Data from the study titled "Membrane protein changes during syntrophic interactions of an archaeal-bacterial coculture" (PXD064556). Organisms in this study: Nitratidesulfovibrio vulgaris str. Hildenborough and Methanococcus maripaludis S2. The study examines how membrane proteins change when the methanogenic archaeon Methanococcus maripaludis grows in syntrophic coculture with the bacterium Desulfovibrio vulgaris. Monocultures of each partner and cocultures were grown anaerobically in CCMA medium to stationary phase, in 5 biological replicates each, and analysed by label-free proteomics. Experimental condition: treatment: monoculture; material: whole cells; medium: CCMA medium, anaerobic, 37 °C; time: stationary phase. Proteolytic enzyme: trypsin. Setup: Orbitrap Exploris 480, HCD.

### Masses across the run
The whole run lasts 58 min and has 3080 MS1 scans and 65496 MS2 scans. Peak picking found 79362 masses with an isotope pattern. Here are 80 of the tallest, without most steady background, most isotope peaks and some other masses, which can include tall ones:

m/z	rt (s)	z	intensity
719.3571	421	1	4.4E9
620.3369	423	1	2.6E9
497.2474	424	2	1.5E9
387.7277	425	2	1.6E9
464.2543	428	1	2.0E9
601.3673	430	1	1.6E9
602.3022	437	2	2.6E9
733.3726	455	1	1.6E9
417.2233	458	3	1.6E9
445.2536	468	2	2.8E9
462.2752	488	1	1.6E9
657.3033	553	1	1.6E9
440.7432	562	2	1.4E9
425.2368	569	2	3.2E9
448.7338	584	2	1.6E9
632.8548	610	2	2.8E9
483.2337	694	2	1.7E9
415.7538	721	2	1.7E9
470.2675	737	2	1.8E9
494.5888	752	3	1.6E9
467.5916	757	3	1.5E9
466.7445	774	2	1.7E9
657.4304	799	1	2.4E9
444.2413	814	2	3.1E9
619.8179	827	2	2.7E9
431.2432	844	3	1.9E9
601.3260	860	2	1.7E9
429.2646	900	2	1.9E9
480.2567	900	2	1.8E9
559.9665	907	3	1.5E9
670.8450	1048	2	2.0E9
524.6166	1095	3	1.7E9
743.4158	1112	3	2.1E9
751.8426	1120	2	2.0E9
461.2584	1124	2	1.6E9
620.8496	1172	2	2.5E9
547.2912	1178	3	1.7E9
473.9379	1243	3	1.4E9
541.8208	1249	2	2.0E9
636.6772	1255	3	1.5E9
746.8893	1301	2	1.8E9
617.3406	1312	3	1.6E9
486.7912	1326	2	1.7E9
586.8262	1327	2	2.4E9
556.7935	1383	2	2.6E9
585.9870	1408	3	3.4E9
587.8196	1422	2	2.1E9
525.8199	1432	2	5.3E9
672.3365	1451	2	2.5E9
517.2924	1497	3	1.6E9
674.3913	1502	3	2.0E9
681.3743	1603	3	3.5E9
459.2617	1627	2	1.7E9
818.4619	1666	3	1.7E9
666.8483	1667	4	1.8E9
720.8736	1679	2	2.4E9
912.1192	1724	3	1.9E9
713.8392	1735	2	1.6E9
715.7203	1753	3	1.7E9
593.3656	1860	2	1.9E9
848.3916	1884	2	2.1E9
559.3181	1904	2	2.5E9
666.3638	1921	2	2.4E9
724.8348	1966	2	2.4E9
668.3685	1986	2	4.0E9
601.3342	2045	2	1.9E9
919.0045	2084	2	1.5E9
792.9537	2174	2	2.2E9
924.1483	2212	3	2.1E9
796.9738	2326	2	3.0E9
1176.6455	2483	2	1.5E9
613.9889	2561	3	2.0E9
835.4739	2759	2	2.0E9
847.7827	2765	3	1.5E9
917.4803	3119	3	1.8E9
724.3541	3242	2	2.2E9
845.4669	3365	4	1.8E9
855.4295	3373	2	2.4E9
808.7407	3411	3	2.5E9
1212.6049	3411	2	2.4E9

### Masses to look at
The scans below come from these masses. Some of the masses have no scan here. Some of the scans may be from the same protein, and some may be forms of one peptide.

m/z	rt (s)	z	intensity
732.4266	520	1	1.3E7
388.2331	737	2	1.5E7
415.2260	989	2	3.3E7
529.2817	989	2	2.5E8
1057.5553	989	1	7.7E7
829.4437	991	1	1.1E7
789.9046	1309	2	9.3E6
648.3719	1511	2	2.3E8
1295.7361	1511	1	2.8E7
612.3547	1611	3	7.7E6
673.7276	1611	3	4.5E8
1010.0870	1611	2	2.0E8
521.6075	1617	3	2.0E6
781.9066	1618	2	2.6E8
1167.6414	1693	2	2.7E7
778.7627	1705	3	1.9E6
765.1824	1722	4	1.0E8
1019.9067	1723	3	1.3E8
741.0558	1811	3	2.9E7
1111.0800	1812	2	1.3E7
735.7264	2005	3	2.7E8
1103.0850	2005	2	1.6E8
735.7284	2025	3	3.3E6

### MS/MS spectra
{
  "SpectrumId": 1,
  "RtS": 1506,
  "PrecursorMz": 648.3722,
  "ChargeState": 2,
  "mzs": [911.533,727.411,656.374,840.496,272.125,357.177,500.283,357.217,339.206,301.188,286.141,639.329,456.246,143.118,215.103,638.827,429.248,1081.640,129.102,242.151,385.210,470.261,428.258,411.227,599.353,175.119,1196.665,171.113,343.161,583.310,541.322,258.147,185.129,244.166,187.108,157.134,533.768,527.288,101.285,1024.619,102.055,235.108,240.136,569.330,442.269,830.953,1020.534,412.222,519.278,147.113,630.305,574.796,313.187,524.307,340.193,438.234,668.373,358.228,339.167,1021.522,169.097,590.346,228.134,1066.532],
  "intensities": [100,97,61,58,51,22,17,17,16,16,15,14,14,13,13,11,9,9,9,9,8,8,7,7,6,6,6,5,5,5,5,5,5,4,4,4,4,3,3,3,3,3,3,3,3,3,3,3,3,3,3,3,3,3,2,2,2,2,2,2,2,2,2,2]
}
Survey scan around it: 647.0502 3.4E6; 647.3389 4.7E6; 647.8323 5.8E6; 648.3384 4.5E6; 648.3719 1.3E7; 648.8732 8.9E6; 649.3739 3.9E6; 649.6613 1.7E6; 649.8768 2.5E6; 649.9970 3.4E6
Annotation: [(147.113, "y1 +K"), (244.166, "y2 +P"), (301.188, "y3 +G"), (429.248, "y4 +Q"), (500.283, "y5 +A"), (599.353, "y6 +V"), (656.374, "y7 +G"), (727.411, "y8 +A"), (840.496, "y9 +I"), (911.533, "y10 +A"), (1024.619, "y11 +I"), (1081.640, "y12 +G"), (541.322, "y12 2+"), (1196.665, "y13 +D"), (215.103, "b2 +VD"), (272.125, "b3 +G"), (385.210, "b4 +I"), (456.246, "b5 +A"), (569.330, "b6 +I"), (129.102, "y1-H2O"), (412.222, "y4-NH3"), (438.234, "b5-H2O"), (187.108, "a2"), (357.217, "a4"), (143.118, "int(GI-CO)"), (157.134, "int(IA-CO)"), (171.113, "int(GI)"), (185.129, "int(IA)"), (228.134, "int(AGV)"), (242.151, "int(GIA)"), (286.141, "int(DGI)"), (313.187, "int(AIAG)"), (357.177, "int(DGIA)")]
Ranking:
- VDGIAIAGVAQGPK, confident
Protein: H(2)/formate:CoB-CoM heterodisulfide,ferredoxin reductase subunit A (hdrA, Q6LWL2)

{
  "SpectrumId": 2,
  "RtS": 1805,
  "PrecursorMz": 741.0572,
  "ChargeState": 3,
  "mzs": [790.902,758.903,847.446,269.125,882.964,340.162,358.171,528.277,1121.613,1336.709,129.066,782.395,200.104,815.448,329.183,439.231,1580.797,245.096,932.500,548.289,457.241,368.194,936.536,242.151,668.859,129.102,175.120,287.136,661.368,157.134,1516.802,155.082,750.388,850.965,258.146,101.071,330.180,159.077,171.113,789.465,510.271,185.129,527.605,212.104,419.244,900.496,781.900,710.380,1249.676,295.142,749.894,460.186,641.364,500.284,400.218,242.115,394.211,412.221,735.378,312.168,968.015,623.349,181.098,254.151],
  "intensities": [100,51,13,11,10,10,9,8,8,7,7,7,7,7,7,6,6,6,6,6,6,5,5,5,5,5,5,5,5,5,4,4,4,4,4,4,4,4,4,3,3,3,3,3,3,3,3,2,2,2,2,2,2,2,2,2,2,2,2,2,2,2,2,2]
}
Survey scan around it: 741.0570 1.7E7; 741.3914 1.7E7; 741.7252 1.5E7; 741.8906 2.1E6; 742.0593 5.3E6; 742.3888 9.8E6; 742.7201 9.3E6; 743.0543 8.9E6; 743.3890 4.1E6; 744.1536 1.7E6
Annotation: [(175.120, "y1 +R"), (419.244, "y3 +MI"), (548.289, "y4 +E"), (661.368, "y5 +I"), (789.465, "y6 +K"), (936.536, "y7 +F"), (1121.613, "y9 +GQ"), (1249.676, "y10 +Q"), (1336.709, "y11 +S"), (668.859, "y11 2+"), (1580.797, "y13 +PM[Oxidation]"), (790.902, "y13 2+"), (847.446, "y14 2+ +I"), (882.964, "y15 2+ +A"), (932.500, "y16 2+ +V"), (968.015, "y17 2+ +A"), (129.066, "b2 +GA"), (200.104, "b3 +A"), (287.136, "b4 +S"), (358.171, "b5 +A"), (457.241, "b6 +V"), (528.277, "b7 +A"), (641.364, "b8 +I"), (1516.802, "y13-CH4SO"), (758.903, "y13-CH4SO 2+"), (781.900, "y13-H2O 2+"), (782.395, "y13-NH3 2+"), (815.448, "y14-CH4SO 2+"), (850.965, "y15-CH4SO 2+"), (900.496, "y16-CH4SO 2+"), (269.125, "b4-H2O"), (340.162, "b5-H2O"), (439.231, "b6-H2O"), (510.271, "b7-H2O"), (623.349, "b8-H2O"), (101.071, "a2"), (330.180, "a5"), (500.284, "a7"), (735.378, "precursor-NH3 3+"), (157.134, "int(AI-CO)"), (159.077, "int(AS)"), (171.113, "int(AV)"), (185.129, "int(AI)"), (242.151, "int(AVA)"), (245.096, "int(PM[Oxidation])"), (258.146, "int(SAV)"), (329.183, "int(ASAV)"), (460.186, "int(PM[Oxidation]SQ)")]
Ranking:
- GAASAVAIPM[Oxidation]SQGQFKIEMIR, confident
Protein: H(2)/formate:CoB-CoM heterodisulfide,ferredoxin reductase subunit A (hdrA, Q6LWL2)

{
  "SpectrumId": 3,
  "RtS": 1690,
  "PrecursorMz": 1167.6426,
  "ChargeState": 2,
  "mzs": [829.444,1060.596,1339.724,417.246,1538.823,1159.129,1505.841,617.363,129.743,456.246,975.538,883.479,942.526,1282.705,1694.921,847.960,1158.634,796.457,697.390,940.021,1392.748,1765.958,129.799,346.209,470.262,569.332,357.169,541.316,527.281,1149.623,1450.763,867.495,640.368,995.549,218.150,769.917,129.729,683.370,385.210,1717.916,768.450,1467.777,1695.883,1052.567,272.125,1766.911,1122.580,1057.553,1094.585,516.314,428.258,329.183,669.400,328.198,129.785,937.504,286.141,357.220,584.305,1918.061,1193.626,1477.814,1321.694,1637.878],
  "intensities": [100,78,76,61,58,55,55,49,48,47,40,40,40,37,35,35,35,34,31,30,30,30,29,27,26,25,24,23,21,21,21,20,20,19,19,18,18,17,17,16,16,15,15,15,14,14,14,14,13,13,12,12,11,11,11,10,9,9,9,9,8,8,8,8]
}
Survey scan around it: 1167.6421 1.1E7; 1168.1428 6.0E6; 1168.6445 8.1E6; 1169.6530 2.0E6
Relative to scan 1, this peptide measures about 1038.54 Da heavier. Shared peaks include scan 1's b3, b4, b5 and b6. Moved by the same mass: that scan's y2 to 1282.705 (y12 here), y3 to 1339.724 (y13 here), y4 to 1467.777 (y14 here), y5 to 1538.823 (y15 here), y6 to 1637.878 (y16 here).
Annotation: [(218.150, "y2 +AK"), (346.209, "y3 +Q"), (417.246, "y4 +A"), (516.314, "y5 +V"), (617.363, "y6 +T"), (829.444, "y8 +PD"), (942.526, "y9 +I"), (1057.553, "y10 +D"), (1282.705, "y12 +PK"), (1339.724, "y13 +G"), (1467.777, "y14 +Q"), (1538.823, "y15 +A"), (769.917, "y15 2+"), (1637.878, "y16 +V"), (1694.921, "y17 +G"), (847.960, "y17 2+"), (1765.958, "y18 +A"), (883.479, "y18 2+"), (940.021, "y19 2+ +I"), (975.538, "y20 2+ +A"), (1060.596, "y22 2+ +GI"), (272.125, "b3 +VDG"), (385.210, "b4 +I"), (456.246, "b5 +A"), (569.332, "b6 +I"), (640.368, "b7 +A"), (697.390, "b8 +G"), (796.457, "b9 +V"), (867.495, "b10 +A"), (995.549, "b11 +Q"), (1052.567, "b12 +G"), (1149.623, "b13 +P"), (1392.748, "b15 +KD"), (1505.841, "b16 +I"), (1717.916, "b18 +PD"), (1094.585, "b23 2+"), (328.198, "y3-H2O"), (329.183, "y3-NH3"), (1450.763, "y14-NH3"), (1158.634, "precursor-H2O 2+"), (1159.129, "precursor-NH3 2+"), (286.141, "int(DGI)")]
Ranking:
- VDGIAIAGVAQGPKDIPDTVAQAK, confident
Protein: H(2)/formate:CoB-CoM heterodisulfide,ferredoxin reductase subunit A (hdrA, Q6LWL2)

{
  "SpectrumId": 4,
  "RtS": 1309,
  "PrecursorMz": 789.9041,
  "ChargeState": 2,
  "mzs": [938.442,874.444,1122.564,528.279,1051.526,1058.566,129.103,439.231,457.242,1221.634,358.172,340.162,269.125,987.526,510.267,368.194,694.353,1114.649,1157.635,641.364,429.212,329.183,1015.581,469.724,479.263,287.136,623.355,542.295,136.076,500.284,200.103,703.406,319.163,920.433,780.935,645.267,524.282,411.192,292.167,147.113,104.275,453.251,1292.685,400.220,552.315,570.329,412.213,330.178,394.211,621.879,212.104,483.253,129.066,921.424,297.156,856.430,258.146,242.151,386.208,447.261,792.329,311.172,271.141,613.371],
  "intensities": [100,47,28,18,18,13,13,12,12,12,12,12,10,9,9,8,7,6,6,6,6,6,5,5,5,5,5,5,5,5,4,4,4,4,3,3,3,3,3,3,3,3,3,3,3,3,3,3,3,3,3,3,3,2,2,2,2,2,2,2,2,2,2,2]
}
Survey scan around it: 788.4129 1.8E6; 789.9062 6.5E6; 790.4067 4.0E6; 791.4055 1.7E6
Against scan 2, this peptide measures about 642.36 Da lighter. The peaks in common include that scan's b2, b3, b4, b5, b6, b7 and b8. Moved by the same mass, divided by the ion's charge: that scan's y6 to 147.113 (y1 here), y9 to 479.263 (y4 here), y11 to 694.353 (y6 here), y13 to 938.442 (y8 here), y13 2+ to 469.724 (y8 2+ here).
Annotation: [(147.113, "y1 +K"), (479.263, "y4 +GQF"), (694.353, "y6 +SQ"), (938.442, "y8 +PM[Oxidation]"), (469.724, "y8 2+"), (1051.526, "y9 +I"), (1122.564, "y10 +A"), (1221.634, "y11 +V"), (129.066, "b2 +GA"), (200.103, "b3 +A"), (287.136, "b4 +S"), (358.172, "b5 +A"), (457.242, "b6 +V"), (528.279, "b7 +A"), (641.364, "b8 +I"), (129.103, "y1-H2O"), (874.444, "y8-CH4SO"), (920.433, "y8-H2O"), (921.424, "y8-NH3"), (987.526, "y9-CH4SO"), (1058.566, "y10-CH4SO"), (1157.635, "y11-CH4SO"), (269.125, "b4-H2O"), (340.162, "b5-H2O"), (439.231, "b6-H2O"), (510.267, "b7-H2O"), (623.355, "b8-H2O"), (330.178, "a5"), (500.284, "a7"), (613.371, "a8"), (242.151, "int(AVA)"), (258.146, "int(SAV)"), (329.183, "int(ASAV)"), (645.267, "int(PM[Oxidation]SQGQ)")]
Ranking:
- GAASAVAIPM[Oxidation]SQGQFK, confident
Protein: H(2)/formate:CoB-CoM heterodisulfide,ferredoxin reductase subunit A (hdrA, Q6LWL2)

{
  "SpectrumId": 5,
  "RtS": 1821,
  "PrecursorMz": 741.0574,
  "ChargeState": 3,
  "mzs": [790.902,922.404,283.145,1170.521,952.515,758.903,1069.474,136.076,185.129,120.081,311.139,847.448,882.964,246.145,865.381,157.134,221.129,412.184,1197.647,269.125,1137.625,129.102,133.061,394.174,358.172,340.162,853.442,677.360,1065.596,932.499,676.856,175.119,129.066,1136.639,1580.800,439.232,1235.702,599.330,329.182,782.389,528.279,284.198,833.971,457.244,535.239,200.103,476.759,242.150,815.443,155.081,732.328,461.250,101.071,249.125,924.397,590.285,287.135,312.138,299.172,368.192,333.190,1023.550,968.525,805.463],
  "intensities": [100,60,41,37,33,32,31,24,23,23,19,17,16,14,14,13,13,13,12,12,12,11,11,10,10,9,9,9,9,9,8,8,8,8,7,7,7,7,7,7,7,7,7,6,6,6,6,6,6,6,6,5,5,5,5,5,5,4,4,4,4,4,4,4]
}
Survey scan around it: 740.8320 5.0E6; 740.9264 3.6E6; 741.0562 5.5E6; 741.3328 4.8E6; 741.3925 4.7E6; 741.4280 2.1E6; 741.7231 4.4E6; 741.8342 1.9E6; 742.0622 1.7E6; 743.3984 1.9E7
The same precursor as scan 2 and at about the same time. A modification may sit on another residue here, which would move the fragments between the two sites. Recurring here: scan 2's b6, b7, y1, y13, y13 2+, y14 2+, y15 2+ and y16 2+.
Annotation: [(175.119, "y1 +R"), (677.360, "y5"), (805.463, "y6 +K"), (1137.625, "y9 +GQF"), (676.856, "y11 2+ +SQ"), (1580.800, "y13 +PM"), (790.902, "y13 2+"), (847.448, "y14 2+ +I"), (882.964, "y15 2+ +A"), (932.499, "y16 2+ +V"), (129.066, "b2 +GA"), (200.103, "b3 +A"), (287.135, "b4 +S"), (358.172, "b5 +A"), (457.244, "b6 +V"), (528.279, "b7 +A"), (758.903, "y13-CH4SO 2+"), (782.389, "y13-NH3 2+"), (815.443, "y14-CH4SO 2+"), (269.125, "b4-H2O"), (340.162, "b5-H2O"), (439.232, "b6-H2O"), (101.071, "a2"), (242.150, "int(AVA)"), (284.198, "int(VAI)"), (329.182, "int(ASAV)"), (461.250, "int(GQFK)"), (120.081, "F immonium")]
Ranking:
- GAASAVAIPMSQGQFKIEM[Oxidation]IR, confident
Protein: H(2)/formate:CoB-CoM heterodisulfide,ferredoxin reductase subunit A (hdrA, Q6LWL2)

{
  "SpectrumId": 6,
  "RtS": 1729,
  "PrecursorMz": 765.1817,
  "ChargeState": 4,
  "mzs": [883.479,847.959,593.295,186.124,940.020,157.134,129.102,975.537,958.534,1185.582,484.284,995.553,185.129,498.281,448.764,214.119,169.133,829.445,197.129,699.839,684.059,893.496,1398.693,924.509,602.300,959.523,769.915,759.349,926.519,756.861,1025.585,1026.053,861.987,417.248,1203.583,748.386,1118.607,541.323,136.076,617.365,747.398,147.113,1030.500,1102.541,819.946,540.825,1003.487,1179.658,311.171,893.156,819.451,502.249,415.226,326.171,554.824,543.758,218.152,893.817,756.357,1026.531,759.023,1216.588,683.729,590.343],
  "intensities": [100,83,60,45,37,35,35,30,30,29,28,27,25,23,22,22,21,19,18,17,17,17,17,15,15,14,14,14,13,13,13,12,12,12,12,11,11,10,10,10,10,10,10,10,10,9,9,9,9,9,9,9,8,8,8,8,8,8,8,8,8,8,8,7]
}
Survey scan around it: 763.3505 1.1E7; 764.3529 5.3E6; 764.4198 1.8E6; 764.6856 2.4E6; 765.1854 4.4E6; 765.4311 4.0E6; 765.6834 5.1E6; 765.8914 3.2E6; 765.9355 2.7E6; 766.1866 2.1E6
Against scan 3, the neutral mass is about 723.43 Da heavier. Shared peaks include scan 3's y4, y6, y8, y15 2+, y17 2+, y18 2+, y19 2+ and y20 2+. Shifted by that mass: that scan's b3 to 995.553 (b10 here).
Annotation: [(147.113, "y1 +K"), (218.152, "y2 +A"), (417.248, "y4 +AQ"), (617.365, "y6 +TV"), (829.445, "y8 +PD"), (415.226, "y8 2+"), (769.915, "y15 2+"), (819.451, "y16 2+ +V"), (847.959, "y17 2+ +G"), (883.479, "y18 2+ +A"), (940.020, "y19 2+ +I"), (975.537, "y20 2+ +A"), (893.156, "y27 3+"), (958.534, "y29 3+ +PV"), (185.129, "b2 +LA"), (995.553, "b10"), (498.281, "b10 2+"), (554.824, "b11 2+ +I"), (590.343, "b12 2+ +A"), (129.102, "y1-H2O"), (924.509, "y9-H2O"), (157.134, "a2"), (169.133, "int(PV-CO)"), (186.124, "int(VN-CO)"), (197.129, "int(PV)"), (214.119, "int(VN)"), (311.171, "int(PVN)"), (326.171, "int(DIP)"), (819.946, "y16 2+ iso1"), (893.496, "y27 3+ iso1")]
Ranking:
- LAPVNTKVDGIAIAGVAQGPKDIPDTVAQAK, probable
Protein: H(2)/formate:CoB-CoM heterodisulfide,ferredoxin reductase subunit A (hdrA, Q6LWL2)

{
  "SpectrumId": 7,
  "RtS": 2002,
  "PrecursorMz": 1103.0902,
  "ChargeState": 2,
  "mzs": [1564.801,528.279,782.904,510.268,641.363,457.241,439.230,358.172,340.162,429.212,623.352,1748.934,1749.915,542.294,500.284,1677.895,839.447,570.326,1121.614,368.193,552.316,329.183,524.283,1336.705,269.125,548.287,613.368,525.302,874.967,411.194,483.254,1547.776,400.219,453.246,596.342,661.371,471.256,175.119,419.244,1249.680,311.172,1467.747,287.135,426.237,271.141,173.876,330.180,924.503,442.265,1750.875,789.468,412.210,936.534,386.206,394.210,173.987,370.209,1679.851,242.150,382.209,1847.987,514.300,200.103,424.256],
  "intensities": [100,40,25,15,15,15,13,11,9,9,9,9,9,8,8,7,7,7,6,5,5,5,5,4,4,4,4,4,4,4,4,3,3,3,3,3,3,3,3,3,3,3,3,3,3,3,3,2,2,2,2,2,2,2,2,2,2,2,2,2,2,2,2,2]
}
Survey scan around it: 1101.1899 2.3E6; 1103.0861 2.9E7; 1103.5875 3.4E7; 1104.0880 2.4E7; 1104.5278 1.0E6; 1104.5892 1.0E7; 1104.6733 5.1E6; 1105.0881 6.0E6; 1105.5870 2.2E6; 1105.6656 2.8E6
Compared with scan 2, this peptide measures about 15.98 Da lighter. Shared peaks include that scan's y3, y4, y5, y6, y7, y9, y10 and y11. Shifted by that mass, divided by the ion's charge: scan 2's y13 to 1564.801, y13 2+ to 782.904, y14 2+ to 839.447, y15 2+ to 874.967, y16 2+ to 924.503.
Annotation: [(175.119, "y1 +R"), (419.244, "y3 +MI"), (548.287, "y4 +E"), (661.371, "y5 +I"), (789.468, "y6 +K"), (936.534, "y7 +F"), (1121.614, "y9 +GQ"), (1249.680, "y10 +Q"), (1336.705, "y11 +S"), (1467.747, "y12 +M"), (1564.801, "y13 +P"), (782.904, "y13 2+"), (1677.895, "y14 +I"), (839.447, "y14 2+"), (1748.934, "y15 +A"), (874.967, "y15 2+"), (1847.987, "y16 +V"), (924.503, "y16 2+"), (200.103, "b3 +GAA"), (287.135, "b4 +S"), (358.172, "b5 +A"), (457.241, "b6 +V"), (528.279, "b7 +A"), (641.363, "b8 +I"), (1547.776, "y13-NH3"), (269.125, "b4-H2O"), (340.162, "b5-H2O"), (439.230, "b6-H2O"), (510.268, "b7-H2O"), (623.352, "b8-H2O"), (330.180, "a5"), (500.284, "a7"), (613.368, "a8"), (242.150, "int(AVA)"), (329.183, "int(ASAV)")]
Ranking:
- GAASAVAIPMSQGQFKIEMIR, confident
Protein: H(2)/formate:CoB-CoM heterodisulfide,ferredoxin reductase subunit A (hdrA, Q6LWL2)

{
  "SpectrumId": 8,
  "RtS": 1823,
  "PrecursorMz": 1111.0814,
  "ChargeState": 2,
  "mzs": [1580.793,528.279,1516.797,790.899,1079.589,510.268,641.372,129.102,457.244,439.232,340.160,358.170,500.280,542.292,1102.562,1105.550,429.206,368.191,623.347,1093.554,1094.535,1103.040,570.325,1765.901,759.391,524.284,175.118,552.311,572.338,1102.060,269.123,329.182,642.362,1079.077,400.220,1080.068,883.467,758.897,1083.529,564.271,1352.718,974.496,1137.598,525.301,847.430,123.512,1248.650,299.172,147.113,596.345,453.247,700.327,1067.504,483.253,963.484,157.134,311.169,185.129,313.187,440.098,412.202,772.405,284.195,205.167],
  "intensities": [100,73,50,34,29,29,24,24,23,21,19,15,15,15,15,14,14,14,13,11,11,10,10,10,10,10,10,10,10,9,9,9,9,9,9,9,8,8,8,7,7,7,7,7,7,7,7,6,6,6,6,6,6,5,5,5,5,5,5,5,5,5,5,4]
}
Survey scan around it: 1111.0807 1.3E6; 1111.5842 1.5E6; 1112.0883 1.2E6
The same neutral mass as scan 2, at another charge and at about the same time. A modification may sit on another residue here, which would move the fragments between the two sites. Shared peaks include that scan's b5, b6, b7, b8, y1, y13, y13 2+ and y14 2+.
Annotation: [(175.118, "y1 +R"), (564.271, "y4 +EM[Oxidation]I"), (1137.598, "y9"), (1352.718, "y11 +SQ"), (1580.793, "y13 +PM"), (790.899, "y13 2+"), (847.430, "y14 2+ +I"), (358.170, "b5"), (457.244, "b6 +V"), (528.279, "b7 +A"), (641.372, "b8 +I"), (1248.650, "y10-NH3"), (1516.797, "y13-CH4SO"), (758.897, "y13-CH4SO 2+"), (269.123, "b4-H2O"), (340.160, "b5-H2O"), (439.232, "b6-H2O"), (510.268, "b7-H2O"), (623.347, "b8-H2O"), (1067.504, "b12-NH3"), (500.280, "a7"), (1079.077, "precursor-CH4SO 2+"), (1102.060, "precursor-H2O 2+"), (1102.562, "precursor-NH3 2+"), (157.134, "int(AI-CO)"), (185.129, "int(AI)"), (284.195, "int(VAI)"), (329.182, "int(ASAV)"), (759.391, "y13-CH4SO 2+ iso1")]
Ranking:
- GAASAVAIPMSQGQFKIEM[Oxidation]IR, probable
Protein: H(2)/formate:CoB-CoM heterodisulfide,ferredoxin reductase subunit A (hdrA, Q6LWL2)

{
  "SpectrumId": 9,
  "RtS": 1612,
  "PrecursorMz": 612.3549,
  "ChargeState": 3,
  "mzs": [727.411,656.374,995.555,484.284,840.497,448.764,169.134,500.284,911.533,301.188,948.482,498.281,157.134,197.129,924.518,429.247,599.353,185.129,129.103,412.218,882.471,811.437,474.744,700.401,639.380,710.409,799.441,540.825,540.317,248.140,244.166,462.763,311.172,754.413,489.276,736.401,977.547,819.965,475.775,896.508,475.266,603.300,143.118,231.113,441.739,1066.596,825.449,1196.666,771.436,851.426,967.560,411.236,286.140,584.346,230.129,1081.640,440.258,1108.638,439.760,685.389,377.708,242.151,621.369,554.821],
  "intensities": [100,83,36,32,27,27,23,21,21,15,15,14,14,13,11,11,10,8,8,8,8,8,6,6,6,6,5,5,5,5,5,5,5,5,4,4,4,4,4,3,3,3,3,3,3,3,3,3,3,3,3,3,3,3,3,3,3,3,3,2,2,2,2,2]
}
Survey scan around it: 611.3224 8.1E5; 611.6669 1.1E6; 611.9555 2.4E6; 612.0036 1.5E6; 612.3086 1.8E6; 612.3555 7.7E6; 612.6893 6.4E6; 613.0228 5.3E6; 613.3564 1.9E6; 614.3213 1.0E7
Relative to scan 1, the neutral mass is about 539.31 Da heavier. Recurring here: scan 1's y5, y6, y7, y8, y9, y10, y12 and y13. Moved by the same mass: scan 1's b2 to 754.413 (b7 here), b3 to 811.437 (b8 here), b4 to 924.518 (b9 here), b5 to 995.555 (b10 here), b6 to 1108.638 (b11 here).
Annotation: [(244.166, "y2 +PK"), (301.188, "y3 +G"), (429.247, "y4 +Q"), (500.284, "y5 +A"), (599.353, "y6 +V"), (656.374, "y7 +G"), (727.411, "y8 +A"), (840.497, "y9 +I"), (911.533, "y10 +A"), (1081.640, "y12 +GI"), (1196.666, "y13 +D"), (819.965, "y17 2+"), (197.129, "b2 +PV"), (311.172, "b3 +N"), (412.218, "b4 +T"), (540.317, "b5 +K"), (639.380, "b6 +V"), (754.413, "b7 +D"), (377.708, "b7 2+"), (811.437, "b8 +G"), (924.518, "b9 +I"), (462.763, "b9 2+"), (995.555, "b10 +A"), (498.281, "b10 2+"), (1108.638, "b11 +I"), (554.821, "b11 2+"), (129.103, "y1-H2O"), (411.236, "y4-H2O"), (621.369, "b6-H2O"), (736.401, "b7-H2O"), (977.547, "b10-H2O"), (489.276, "b10-H2O 2+"), (169.134, "a2"), (967.560, "a10"), (157.134, "int(IA-CO)"), (185.129, "int(IA)"), (242.151, "int(GIA)"), (286.140, "int(DGI)")]
Ranking:
- PVNTKVDGIAIAGVAQGPK, confident
Protein: H(2)/formate:CoB-CoM heterodisulfide,ferredoxin reductase subunit A (hdrA, Q6LWL2)

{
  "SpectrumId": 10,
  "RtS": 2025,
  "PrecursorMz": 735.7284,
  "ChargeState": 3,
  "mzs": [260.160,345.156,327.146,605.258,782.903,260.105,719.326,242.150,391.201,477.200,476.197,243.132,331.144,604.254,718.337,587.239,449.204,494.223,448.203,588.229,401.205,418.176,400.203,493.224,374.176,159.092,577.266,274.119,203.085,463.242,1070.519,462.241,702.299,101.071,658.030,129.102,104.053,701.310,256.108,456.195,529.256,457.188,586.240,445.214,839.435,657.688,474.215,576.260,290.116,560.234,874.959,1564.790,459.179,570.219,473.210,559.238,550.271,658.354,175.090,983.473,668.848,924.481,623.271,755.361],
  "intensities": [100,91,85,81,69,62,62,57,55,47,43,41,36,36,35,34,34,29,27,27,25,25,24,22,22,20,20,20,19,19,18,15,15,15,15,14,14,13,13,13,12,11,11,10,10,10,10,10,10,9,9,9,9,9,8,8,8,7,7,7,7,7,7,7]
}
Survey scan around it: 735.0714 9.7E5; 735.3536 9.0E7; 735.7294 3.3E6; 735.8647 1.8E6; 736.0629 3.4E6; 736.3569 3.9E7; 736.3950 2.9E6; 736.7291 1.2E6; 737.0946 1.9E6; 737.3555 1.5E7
Same neutral mass as scan 7, at another charge and at about the same time. Recurring here: that scan's y13, y13 2+, y14 2+ and y15 2+.
Annotation: [(668.848, "y11 2+"), (1564.790, "y13 +PM"), (782.903, "y13 2+"), (839.435, "y14 2+ +I"), (874.959, "y15 2+ +A"), (924.481, "y16 2+ +V"), (101.071, "a2"), (104.053, "M immonium")]
Ranking:
- GAASAVAIPMSQGQFKIEMIR, probable
Protein: H(2)/formate:CoB-CoM heterodisulfide,ferredoxin reductase subunit A (hdrA, Q6LWL2)

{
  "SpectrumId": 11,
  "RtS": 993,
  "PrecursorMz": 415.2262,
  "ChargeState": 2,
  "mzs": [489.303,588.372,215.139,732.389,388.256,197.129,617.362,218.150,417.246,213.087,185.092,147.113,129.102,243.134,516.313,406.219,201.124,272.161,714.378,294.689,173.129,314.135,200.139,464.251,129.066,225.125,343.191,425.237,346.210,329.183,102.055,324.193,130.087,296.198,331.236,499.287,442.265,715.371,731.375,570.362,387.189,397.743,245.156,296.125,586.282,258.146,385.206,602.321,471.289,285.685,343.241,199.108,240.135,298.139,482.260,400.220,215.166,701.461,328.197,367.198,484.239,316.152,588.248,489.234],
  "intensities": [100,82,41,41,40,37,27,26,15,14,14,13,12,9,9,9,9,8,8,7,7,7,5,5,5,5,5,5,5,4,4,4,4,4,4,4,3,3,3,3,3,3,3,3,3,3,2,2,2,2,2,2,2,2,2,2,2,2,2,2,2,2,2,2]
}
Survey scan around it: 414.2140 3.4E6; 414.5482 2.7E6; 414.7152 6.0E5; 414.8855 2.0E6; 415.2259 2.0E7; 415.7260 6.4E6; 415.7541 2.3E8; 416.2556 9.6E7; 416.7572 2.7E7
Against scan 3, the neutral mass is about 1504.83 Da lighter. The peaks in common include scan 3's y2, y3, y4, y5 and y6. Shifted by that mass: scan 3's b18 to 213.087 (b2 here).
Annotation: [(147.113, "y1 +K"), (218.150, "y2 +A"), (346.210, "y3 +Q"), (417.246, "y4 +A"), (516.313, "y5 +V"), (617.362, "y6 +T"), (732.389, "y7 +D"), (213.087, "b2 +PD"), (314.135, "b3 +T"), (484.239, "b5 +VA"), (129.102, "y1-H2O"), (130.087, "y1-NH3"), (200.139, "y2-H2O"), (201.124, "y2-NH3"), (328.197, "y3-H2O"), (329.183, "y3-NH3"), (400.220, "y4-NH3"), (499.287, "y5-NH3"), (714.378, "y7-H2O"), (296.125, "b3-H2O"), (185.092, "a2"), (406.219, "precursor-H2O 2+"), (272.161, "int(TVA)"), (298.139, "int(DTV-H2O)"), (316.152, "int(DTV)"), (387.189, "int(DTVA)")]
Ranking:
- PDTVAQAK, confident
Protein: H(2)/formate:CoB-CoM heterodisulfide,ferredoxin reductase subunit A (hdrA, Q6LWL2)

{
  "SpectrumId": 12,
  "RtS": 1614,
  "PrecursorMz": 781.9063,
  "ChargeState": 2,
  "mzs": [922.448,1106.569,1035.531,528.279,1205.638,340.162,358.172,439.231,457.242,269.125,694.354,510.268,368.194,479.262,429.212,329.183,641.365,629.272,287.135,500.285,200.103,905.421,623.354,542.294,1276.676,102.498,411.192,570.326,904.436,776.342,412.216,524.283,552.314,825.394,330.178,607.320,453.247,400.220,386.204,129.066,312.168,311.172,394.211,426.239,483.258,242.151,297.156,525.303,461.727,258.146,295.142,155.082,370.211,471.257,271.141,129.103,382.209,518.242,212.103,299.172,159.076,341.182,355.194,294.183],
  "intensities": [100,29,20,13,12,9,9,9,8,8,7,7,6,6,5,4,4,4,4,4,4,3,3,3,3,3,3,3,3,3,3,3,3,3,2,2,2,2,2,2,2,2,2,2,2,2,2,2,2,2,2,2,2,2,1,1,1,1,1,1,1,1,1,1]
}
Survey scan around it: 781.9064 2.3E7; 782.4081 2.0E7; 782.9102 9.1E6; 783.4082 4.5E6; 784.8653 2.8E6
Relative to scan 4, the neutral mass is about 16.00 Da lighter. Recurring here: that scan's b3, b4, b5, b6, b7, b8, y4 and y6. Shifted by that mass, divided by the ion's charge: scan 4's y8 to 922.448, y8 2+ to 461.727, y9 to 1035.531, y10 to 1106.569, y11 to 1205.638.
Annotation: [(294.183, "y2 +FK"), (479.262, "y4 +GQ"), (607.320, "y5 +Q"), (694.354, "y6 +S"), (825.394, "y7 +M"), (922.448, "y8 +P"), (461.727, "y8 2+"), (1035.531, "y9 +I"), (1106.569, "y10 +A"), (1205.638, "y11 +V"), (1276.676, "y12 +A"), (129.066, "b2 +GA"), (200.103, "b3 +A"), (287.135, "b4 +S"), (358.172, "b5 +A"), (457.242, "b6 +V"), (528.279, "b7 +A"), (641.365, "b8 +I"), (129.103, "y1-H2O"), (904.436, "y8-H2O"), (905.421, "y8-NH3"), (269.125, "b4-H2O"), (340.162, "b5-H2O"), (439.231, "b6-H2O"), (510.268, "b7-H2O"), (623.354, "b8-H2O"), (330.178, "a5"), (500.285, "a7"), (159.076, "int(AS)"), (242.151, "int(AVA)"), (258.146, "int(SAV)"), (329.183, "int(ASAV)"), (629.272, "int(PMSQGQ)")]
Ranking:
- GAASAVAIPMSQGQFK, confident
Protein: H(2)/formate:CoB-CoM heterodisulfide,ferredoxin reductase subunit A (hdrA, Q6LWL2)

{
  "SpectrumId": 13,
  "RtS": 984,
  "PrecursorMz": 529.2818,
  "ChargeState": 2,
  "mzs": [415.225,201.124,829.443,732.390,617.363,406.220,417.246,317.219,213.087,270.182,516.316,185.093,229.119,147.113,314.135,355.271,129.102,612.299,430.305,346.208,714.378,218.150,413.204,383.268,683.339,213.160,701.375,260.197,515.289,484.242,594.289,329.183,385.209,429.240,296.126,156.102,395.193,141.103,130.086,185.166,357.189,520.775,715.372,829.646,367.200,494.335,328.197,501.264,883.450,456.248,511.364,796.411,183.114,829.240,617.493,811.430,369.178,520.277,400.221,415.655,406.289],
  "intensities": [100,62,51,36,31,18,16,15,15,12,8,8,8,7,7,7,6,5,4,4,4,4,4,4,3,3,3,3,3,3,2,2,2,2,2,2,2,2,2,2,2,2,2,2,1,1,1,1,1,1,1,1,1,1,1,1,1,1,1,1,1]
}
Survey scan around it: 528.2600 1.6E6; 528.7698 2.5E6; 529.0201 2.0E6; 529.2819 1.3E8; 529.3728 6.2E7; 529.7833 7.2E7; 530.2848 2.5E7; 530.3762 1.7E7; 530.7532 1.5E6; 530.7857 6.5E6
Compared with scan 11, this peptide measures about 228.11 Da heavier. The two peak together, so the shorter may have broken off the longer in the ion source. The peaks in common include that scan's y1, y2, y3, y4, y5, y6 and y7.
Annotation: [(147.113, "y1 +K"), (218.150, "y2 +A"), (346.208, "y3 +Q"), (417.246, "y4 +A"), (516.316, "y5 +V"), (617.363, "y6 +T"), (732.390, "y7 +D"), (829.443, "y8 +P"), (415.225, "y8 2+"), (229.119, "b2 +DI"), (129.102, "y1-H2O"), (130.086, "y1-NH3"), (328.197, "y3-H2O"), (329.183, "y3-NH3"), (400.221, "y4-NH3"), (714.378, "y7-H2O"), (811.430, "y8-H2O"), (406.220, "y8-H2O 2+"), (201.124, "a2"), (520.277, "precursor-H2O 2+"), (185.093, "int(PD-CO)"), (213.087, "int(PD)"), (296.126, "int(PDT-H2O)"), (314.135, "int(PDT)"), (413.204, "int(PDTV)"), (484.242, "int(PDTVA)"), (612.299, "int(PDTVAQ)")]
Ranking:
- DIPDTVAQAK, confident
Protein: H(2)/formate:CoB-CoM heterodisulfide,ferredoxin reductase subunit A (hdrA, Q6LWL2)

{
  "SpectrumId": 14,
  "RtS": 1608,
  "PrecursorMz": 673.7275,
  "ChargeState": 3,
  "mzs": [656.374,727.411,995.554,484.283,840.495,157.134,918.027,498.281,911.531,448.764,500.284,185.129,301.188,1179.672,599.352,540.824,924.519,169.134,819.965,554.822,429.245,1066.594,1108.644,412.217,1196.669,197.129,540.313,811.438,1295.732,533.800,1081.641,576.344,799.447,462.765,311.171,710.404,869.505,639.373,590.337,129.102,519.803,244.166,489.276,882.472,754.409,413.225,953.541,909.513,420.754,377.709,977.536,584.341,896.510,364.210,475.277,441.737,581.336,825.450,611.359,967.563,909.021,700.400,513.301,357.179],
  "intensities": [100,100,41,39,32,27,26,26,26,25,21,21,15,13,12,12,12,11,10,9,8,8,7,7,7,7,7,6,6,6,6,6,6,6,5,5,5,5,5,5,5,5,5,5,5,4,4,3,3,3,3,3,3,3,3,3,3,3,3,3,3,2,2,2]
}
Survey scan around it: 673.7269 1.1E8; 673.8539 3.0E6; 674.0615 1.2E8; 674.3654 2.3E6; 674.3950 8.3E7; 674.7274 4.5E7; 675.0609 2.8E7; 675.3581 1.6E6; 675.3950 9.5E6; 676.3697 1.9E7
Relative to scan 9, the neutral mass is about 184.12 Da heavier. The two peak together, so the shorter may have broken off the longer in the ion source. Recurring here: that scan's y6, y7, y8, y9, y10, y12, y13 and y17 2+. Shifted by that mass, divided by the ion's charge: scan 9's b8 to 995.554 (b10 here), b9 to 1108.644 (b11 here), b9 2+ to 554.822 (b11 2+ here), b10 to 1179.672 (b12 here), b10 2+ to 590.337 (b12 2+ here).
Annotation: [(244.166, "y2 +PK"), (301.188, "y3 +G"), (429.245, "y4 +Q"), (500.284, "y5 +A"), (599.352, "y6 +V"), (656.374, "y7 +G"), (727.411, "y8 +A"), (364.210, "y8 2+"), (840.495, "y9 +I"), (420.754, "y9 2+"), (911.531, "y10 +A"), (1081.641, "y12 +GI"), (1196.669, "y13 +D"), (1295.732, "y14 +V"), (819.965, "y17 2+ +NTK"), (869.505, "y18 2+ +V"), (918.027, "y19 2+ +P"), (953.541, "y20 2+ +A"), (185.129, "b2 +LA"), (995.554, "b10"), (498.281, "b10 2+"), (1108.644, "b11 +I"), (554.822, "b11 2+"), (1179.672, "b12 +A"), (590.337, "b12 2+"), (129.102, "y1-H2O"), (412.217, "y4-NH3"), (909.021, "y19-H2O 2+"), (909.513, "y19-NH3 2+"), (977.536, "b10-H2O"), (489.276, "b10-H2O 2+"), (581.336, "b12-H2O 2+"), (157.134, "a2"), (967.563, "a10"), (169.134, "int(PV-CO)"), (197.129, "int(PV)"), (311.171, "int(PVN)"), (357.179, "int(DGIA)"), (540.313, "int(PVNTK)")]
Ranking:
- LAPVNTKVDGIAIAGVAQGPK, confident
Protein: H(2)/formate:CoB-CoM heterodisulfide,ferredoxin reductase subunit A (hdrA, Q6LWL2)

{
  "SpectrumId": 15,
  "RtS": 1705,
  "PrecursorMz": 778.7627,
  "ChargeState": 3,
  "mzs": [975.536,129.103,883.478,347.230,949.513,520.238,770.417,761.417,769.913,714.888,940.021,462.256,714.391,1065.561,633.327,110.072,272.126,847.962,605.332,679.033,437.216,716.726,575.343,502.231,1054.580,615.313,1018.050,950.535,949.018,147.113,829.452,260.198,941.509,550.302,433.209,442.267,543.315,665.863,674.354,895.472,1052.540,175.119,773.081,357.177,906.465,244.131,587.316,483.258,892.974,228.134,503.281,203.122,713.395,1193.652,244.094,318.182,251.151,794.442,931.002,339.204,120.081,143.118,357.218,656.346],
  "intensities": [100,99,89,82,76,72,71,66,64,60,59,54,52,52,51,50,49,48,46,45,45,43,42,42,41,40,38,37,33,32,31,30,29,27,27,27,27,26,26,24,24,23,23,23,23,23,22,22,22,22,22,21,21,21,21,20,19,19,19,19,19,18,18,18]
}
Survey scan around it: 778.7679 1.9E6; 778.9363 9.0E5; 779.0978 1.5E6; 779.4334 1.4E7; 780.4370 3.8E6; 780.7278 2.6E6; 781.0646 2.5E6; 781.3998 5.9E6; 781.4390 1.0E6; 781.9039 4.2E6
The same neutral mass as scan 3, in a different charge state and at about the same time. Shared peaks include that scan's b3, y8, y15 2+, y17 2+, y18 2+, y19 2+ and y20 2+.
Annotation: [(147.113, "y1 +K"), (829.452, "y8"), (769.913, "y15 2+"), (847.962, "y17 2+ +GV"), (883.478, "y18 2+ +A"), (940.021, "y19 2+ +I"), (975.536, "y20 2+ +A"), (272.126, "b3 +VDG"), (129.103, "y1-H2O"), (714.391, "y7-H2O"), (931.002, "y19-H2O 2+"), (244.131, "a3"), (773.081, "precursor-NH3 3+"), (228.134, "int(AGV)"), (357.177, "int(DGIA)"), (770.417, "y15 2+ iso1")]
Ranking:
- VDGIAIAGVAQGPKDIPDTVAQAK, probable
Protein: H(2)/formate:CoB-CoM heterodisulfide,ferredoxin reductase subunit A (hdrA, Q6LWL2)

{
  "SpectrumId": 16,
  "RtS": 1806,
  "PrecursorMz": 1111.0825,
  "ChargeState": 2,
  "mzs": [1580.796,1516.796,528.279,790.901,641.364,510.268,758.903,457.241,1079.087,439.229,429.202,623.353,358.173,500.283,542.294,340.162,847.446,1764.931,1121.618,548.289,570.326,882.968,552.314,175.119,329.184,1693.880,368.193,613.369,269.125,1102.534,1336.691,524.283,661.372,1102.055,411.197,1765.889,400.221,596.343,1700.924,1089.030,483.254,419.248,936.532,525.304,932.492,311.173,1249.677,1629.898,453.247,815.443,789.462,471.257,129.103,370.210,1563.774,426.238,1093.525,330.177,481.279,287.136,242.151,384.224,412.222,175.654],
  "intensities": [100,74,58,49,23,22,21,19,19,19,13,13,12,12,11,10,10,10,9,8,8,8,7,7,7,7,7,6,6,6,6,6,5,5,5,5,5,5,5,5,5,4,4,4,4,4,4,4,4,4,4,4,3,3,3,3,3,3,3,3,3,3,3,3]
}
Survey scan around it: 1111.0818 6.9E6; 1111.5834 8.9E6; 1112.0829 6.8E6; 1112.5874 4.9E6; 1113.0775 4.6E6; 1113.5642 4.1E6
Same neutral mass as scan 5, in a different charge state and at about the same time. A modification may sit on another residue here, which would move the fragments between the two sites. Shared peaks include scan 5's b6, b7, y1, y13, y13 2+, y14 2+, y15 2+ and y16 2+.
Annotation: [(175.119, "y1 +R"), (419.248, "y3 +MI"), (548.289, "y4 +E"), (661.372, "y5 +I"), (789.462, "y6 +K"), (936.532, "y7 +F"), (1121.618, "y9 +GQ"), (1249.677, "y10 +Q"), (1580.796, "y13 +PM[Oxidation]S"), (790.901, "y13 2+"), (1693.880, "y14 +I"), (847.446, "y14 2+"), (1764.931, "y15 +A"), (882.968, "y15 2+"), (932.492, "y16 2+ +V"), (287.136, "b4"), (358.173, "b5 +A"), (457.241, "b6 +V"), (528.279, "b7 +A"), (641.364, "b8 +I"), (1516.796, "y13-CH4SO"), (1563.774, "y13-NH3"), (758.903, "y13-CH4SO 2+"), (815.443, "y14-CH4SO 2+"), (1700.924, "y15-CH4SO"), (269.125, "b4-H2O"), (340.162, "b5-H2O"), (439.229, "b6-H2O"), (510.268, "b7-H2O"), (623.353, "b8-H2O"), (330.177, "a5"), (500.283, "a7"), (613.369, "a8"), (1079.087, "precursor-CH4SO 2+"), (242.151, "int(AVA)"), (329.184, "int(ASAV)")]
Ranking:
- GAASAVAIPM[Oxidation]SQGQFKIEMIR, confident
Protein: H(2)/formate:CoB-CoM heterodisulfide,ferredoxin reductase subunit A (hdrA, Q6LWL2)

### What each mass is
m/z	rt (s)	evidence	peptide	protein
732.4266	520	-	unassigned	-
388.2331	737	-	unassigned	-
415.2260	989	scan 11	PDTVAQAK	hdrA
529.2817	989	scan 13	DIPDTVAQAK	hdrA
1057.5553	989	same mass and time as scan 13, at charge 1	DIPDTVAQAK	hdrA
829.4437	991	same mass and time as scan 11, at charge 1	PDTVAQAK	hdrA
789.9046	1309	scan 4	GAASAVAIPM[Oxidation]SQGQFK	hdrA
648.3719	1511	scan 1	VDGIAIAGVAQGPK	hdrA
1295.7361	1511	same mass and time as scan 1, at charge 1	VDGIAIAGVAQGPK	hdrA
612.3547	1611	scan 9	PVNTKVDGIAIAGVAQGPK	hdrA
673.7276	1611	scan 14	LAPVNTKVDGIAIAGVAQGPK	hdrA
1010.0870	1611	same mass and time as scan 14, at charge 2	LAPVNTKVDGIAIAGVAQGPK	hdrA
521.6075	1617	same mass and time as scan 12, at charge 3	GAASAVAIPMSQGQFK	hdrA
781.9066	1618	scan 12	GAASAVAIPMSQGQFK	hdrA
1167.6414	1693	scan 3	VDGIAIAGVAQGPKDIPDTVAQAK	hdrA
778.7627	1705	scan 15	VDGIAIAGVAQGPKDIPDTVAQAK	hdrA
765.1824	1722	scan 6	LAPVNTKVDGIAIAGVAQGPKDIPDTVAQAK	hdrA
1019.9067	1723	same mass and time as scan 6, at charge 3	LAPVNTKVDGIAIAGVAQGPKDIPDTVAQAK	hdrA
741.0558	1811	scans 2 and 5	GAASAVAIPM[Oxidation]SQGQFKIEMIR	hdrA
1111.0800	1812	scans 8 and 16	GAASAVAIPM[Oxidation]SQGQFKIEMIR	hdrA
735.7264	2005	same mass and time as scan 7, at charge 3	GAASAVAIPMSQGQFKIEMIR	hdrA
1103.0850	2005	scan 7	GAASAVAIPMSQGQFKIEMIR	hdrA
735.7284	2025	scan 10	GAASAVAIPMSQGQFKIEMIR	hdrA

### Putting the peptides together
- Scans 1, 2, 3, 4, 5, 6, 7, 8, 9, 10, 11, 12, 13, 14, 15 and 16: 9 peptides of H(2)/formate:CoB-CoM heterodisulfide,ferredoxin reductase subunit A (hdrA, Q6LWL2). These scans cover residues 525-576 of its 658 residues.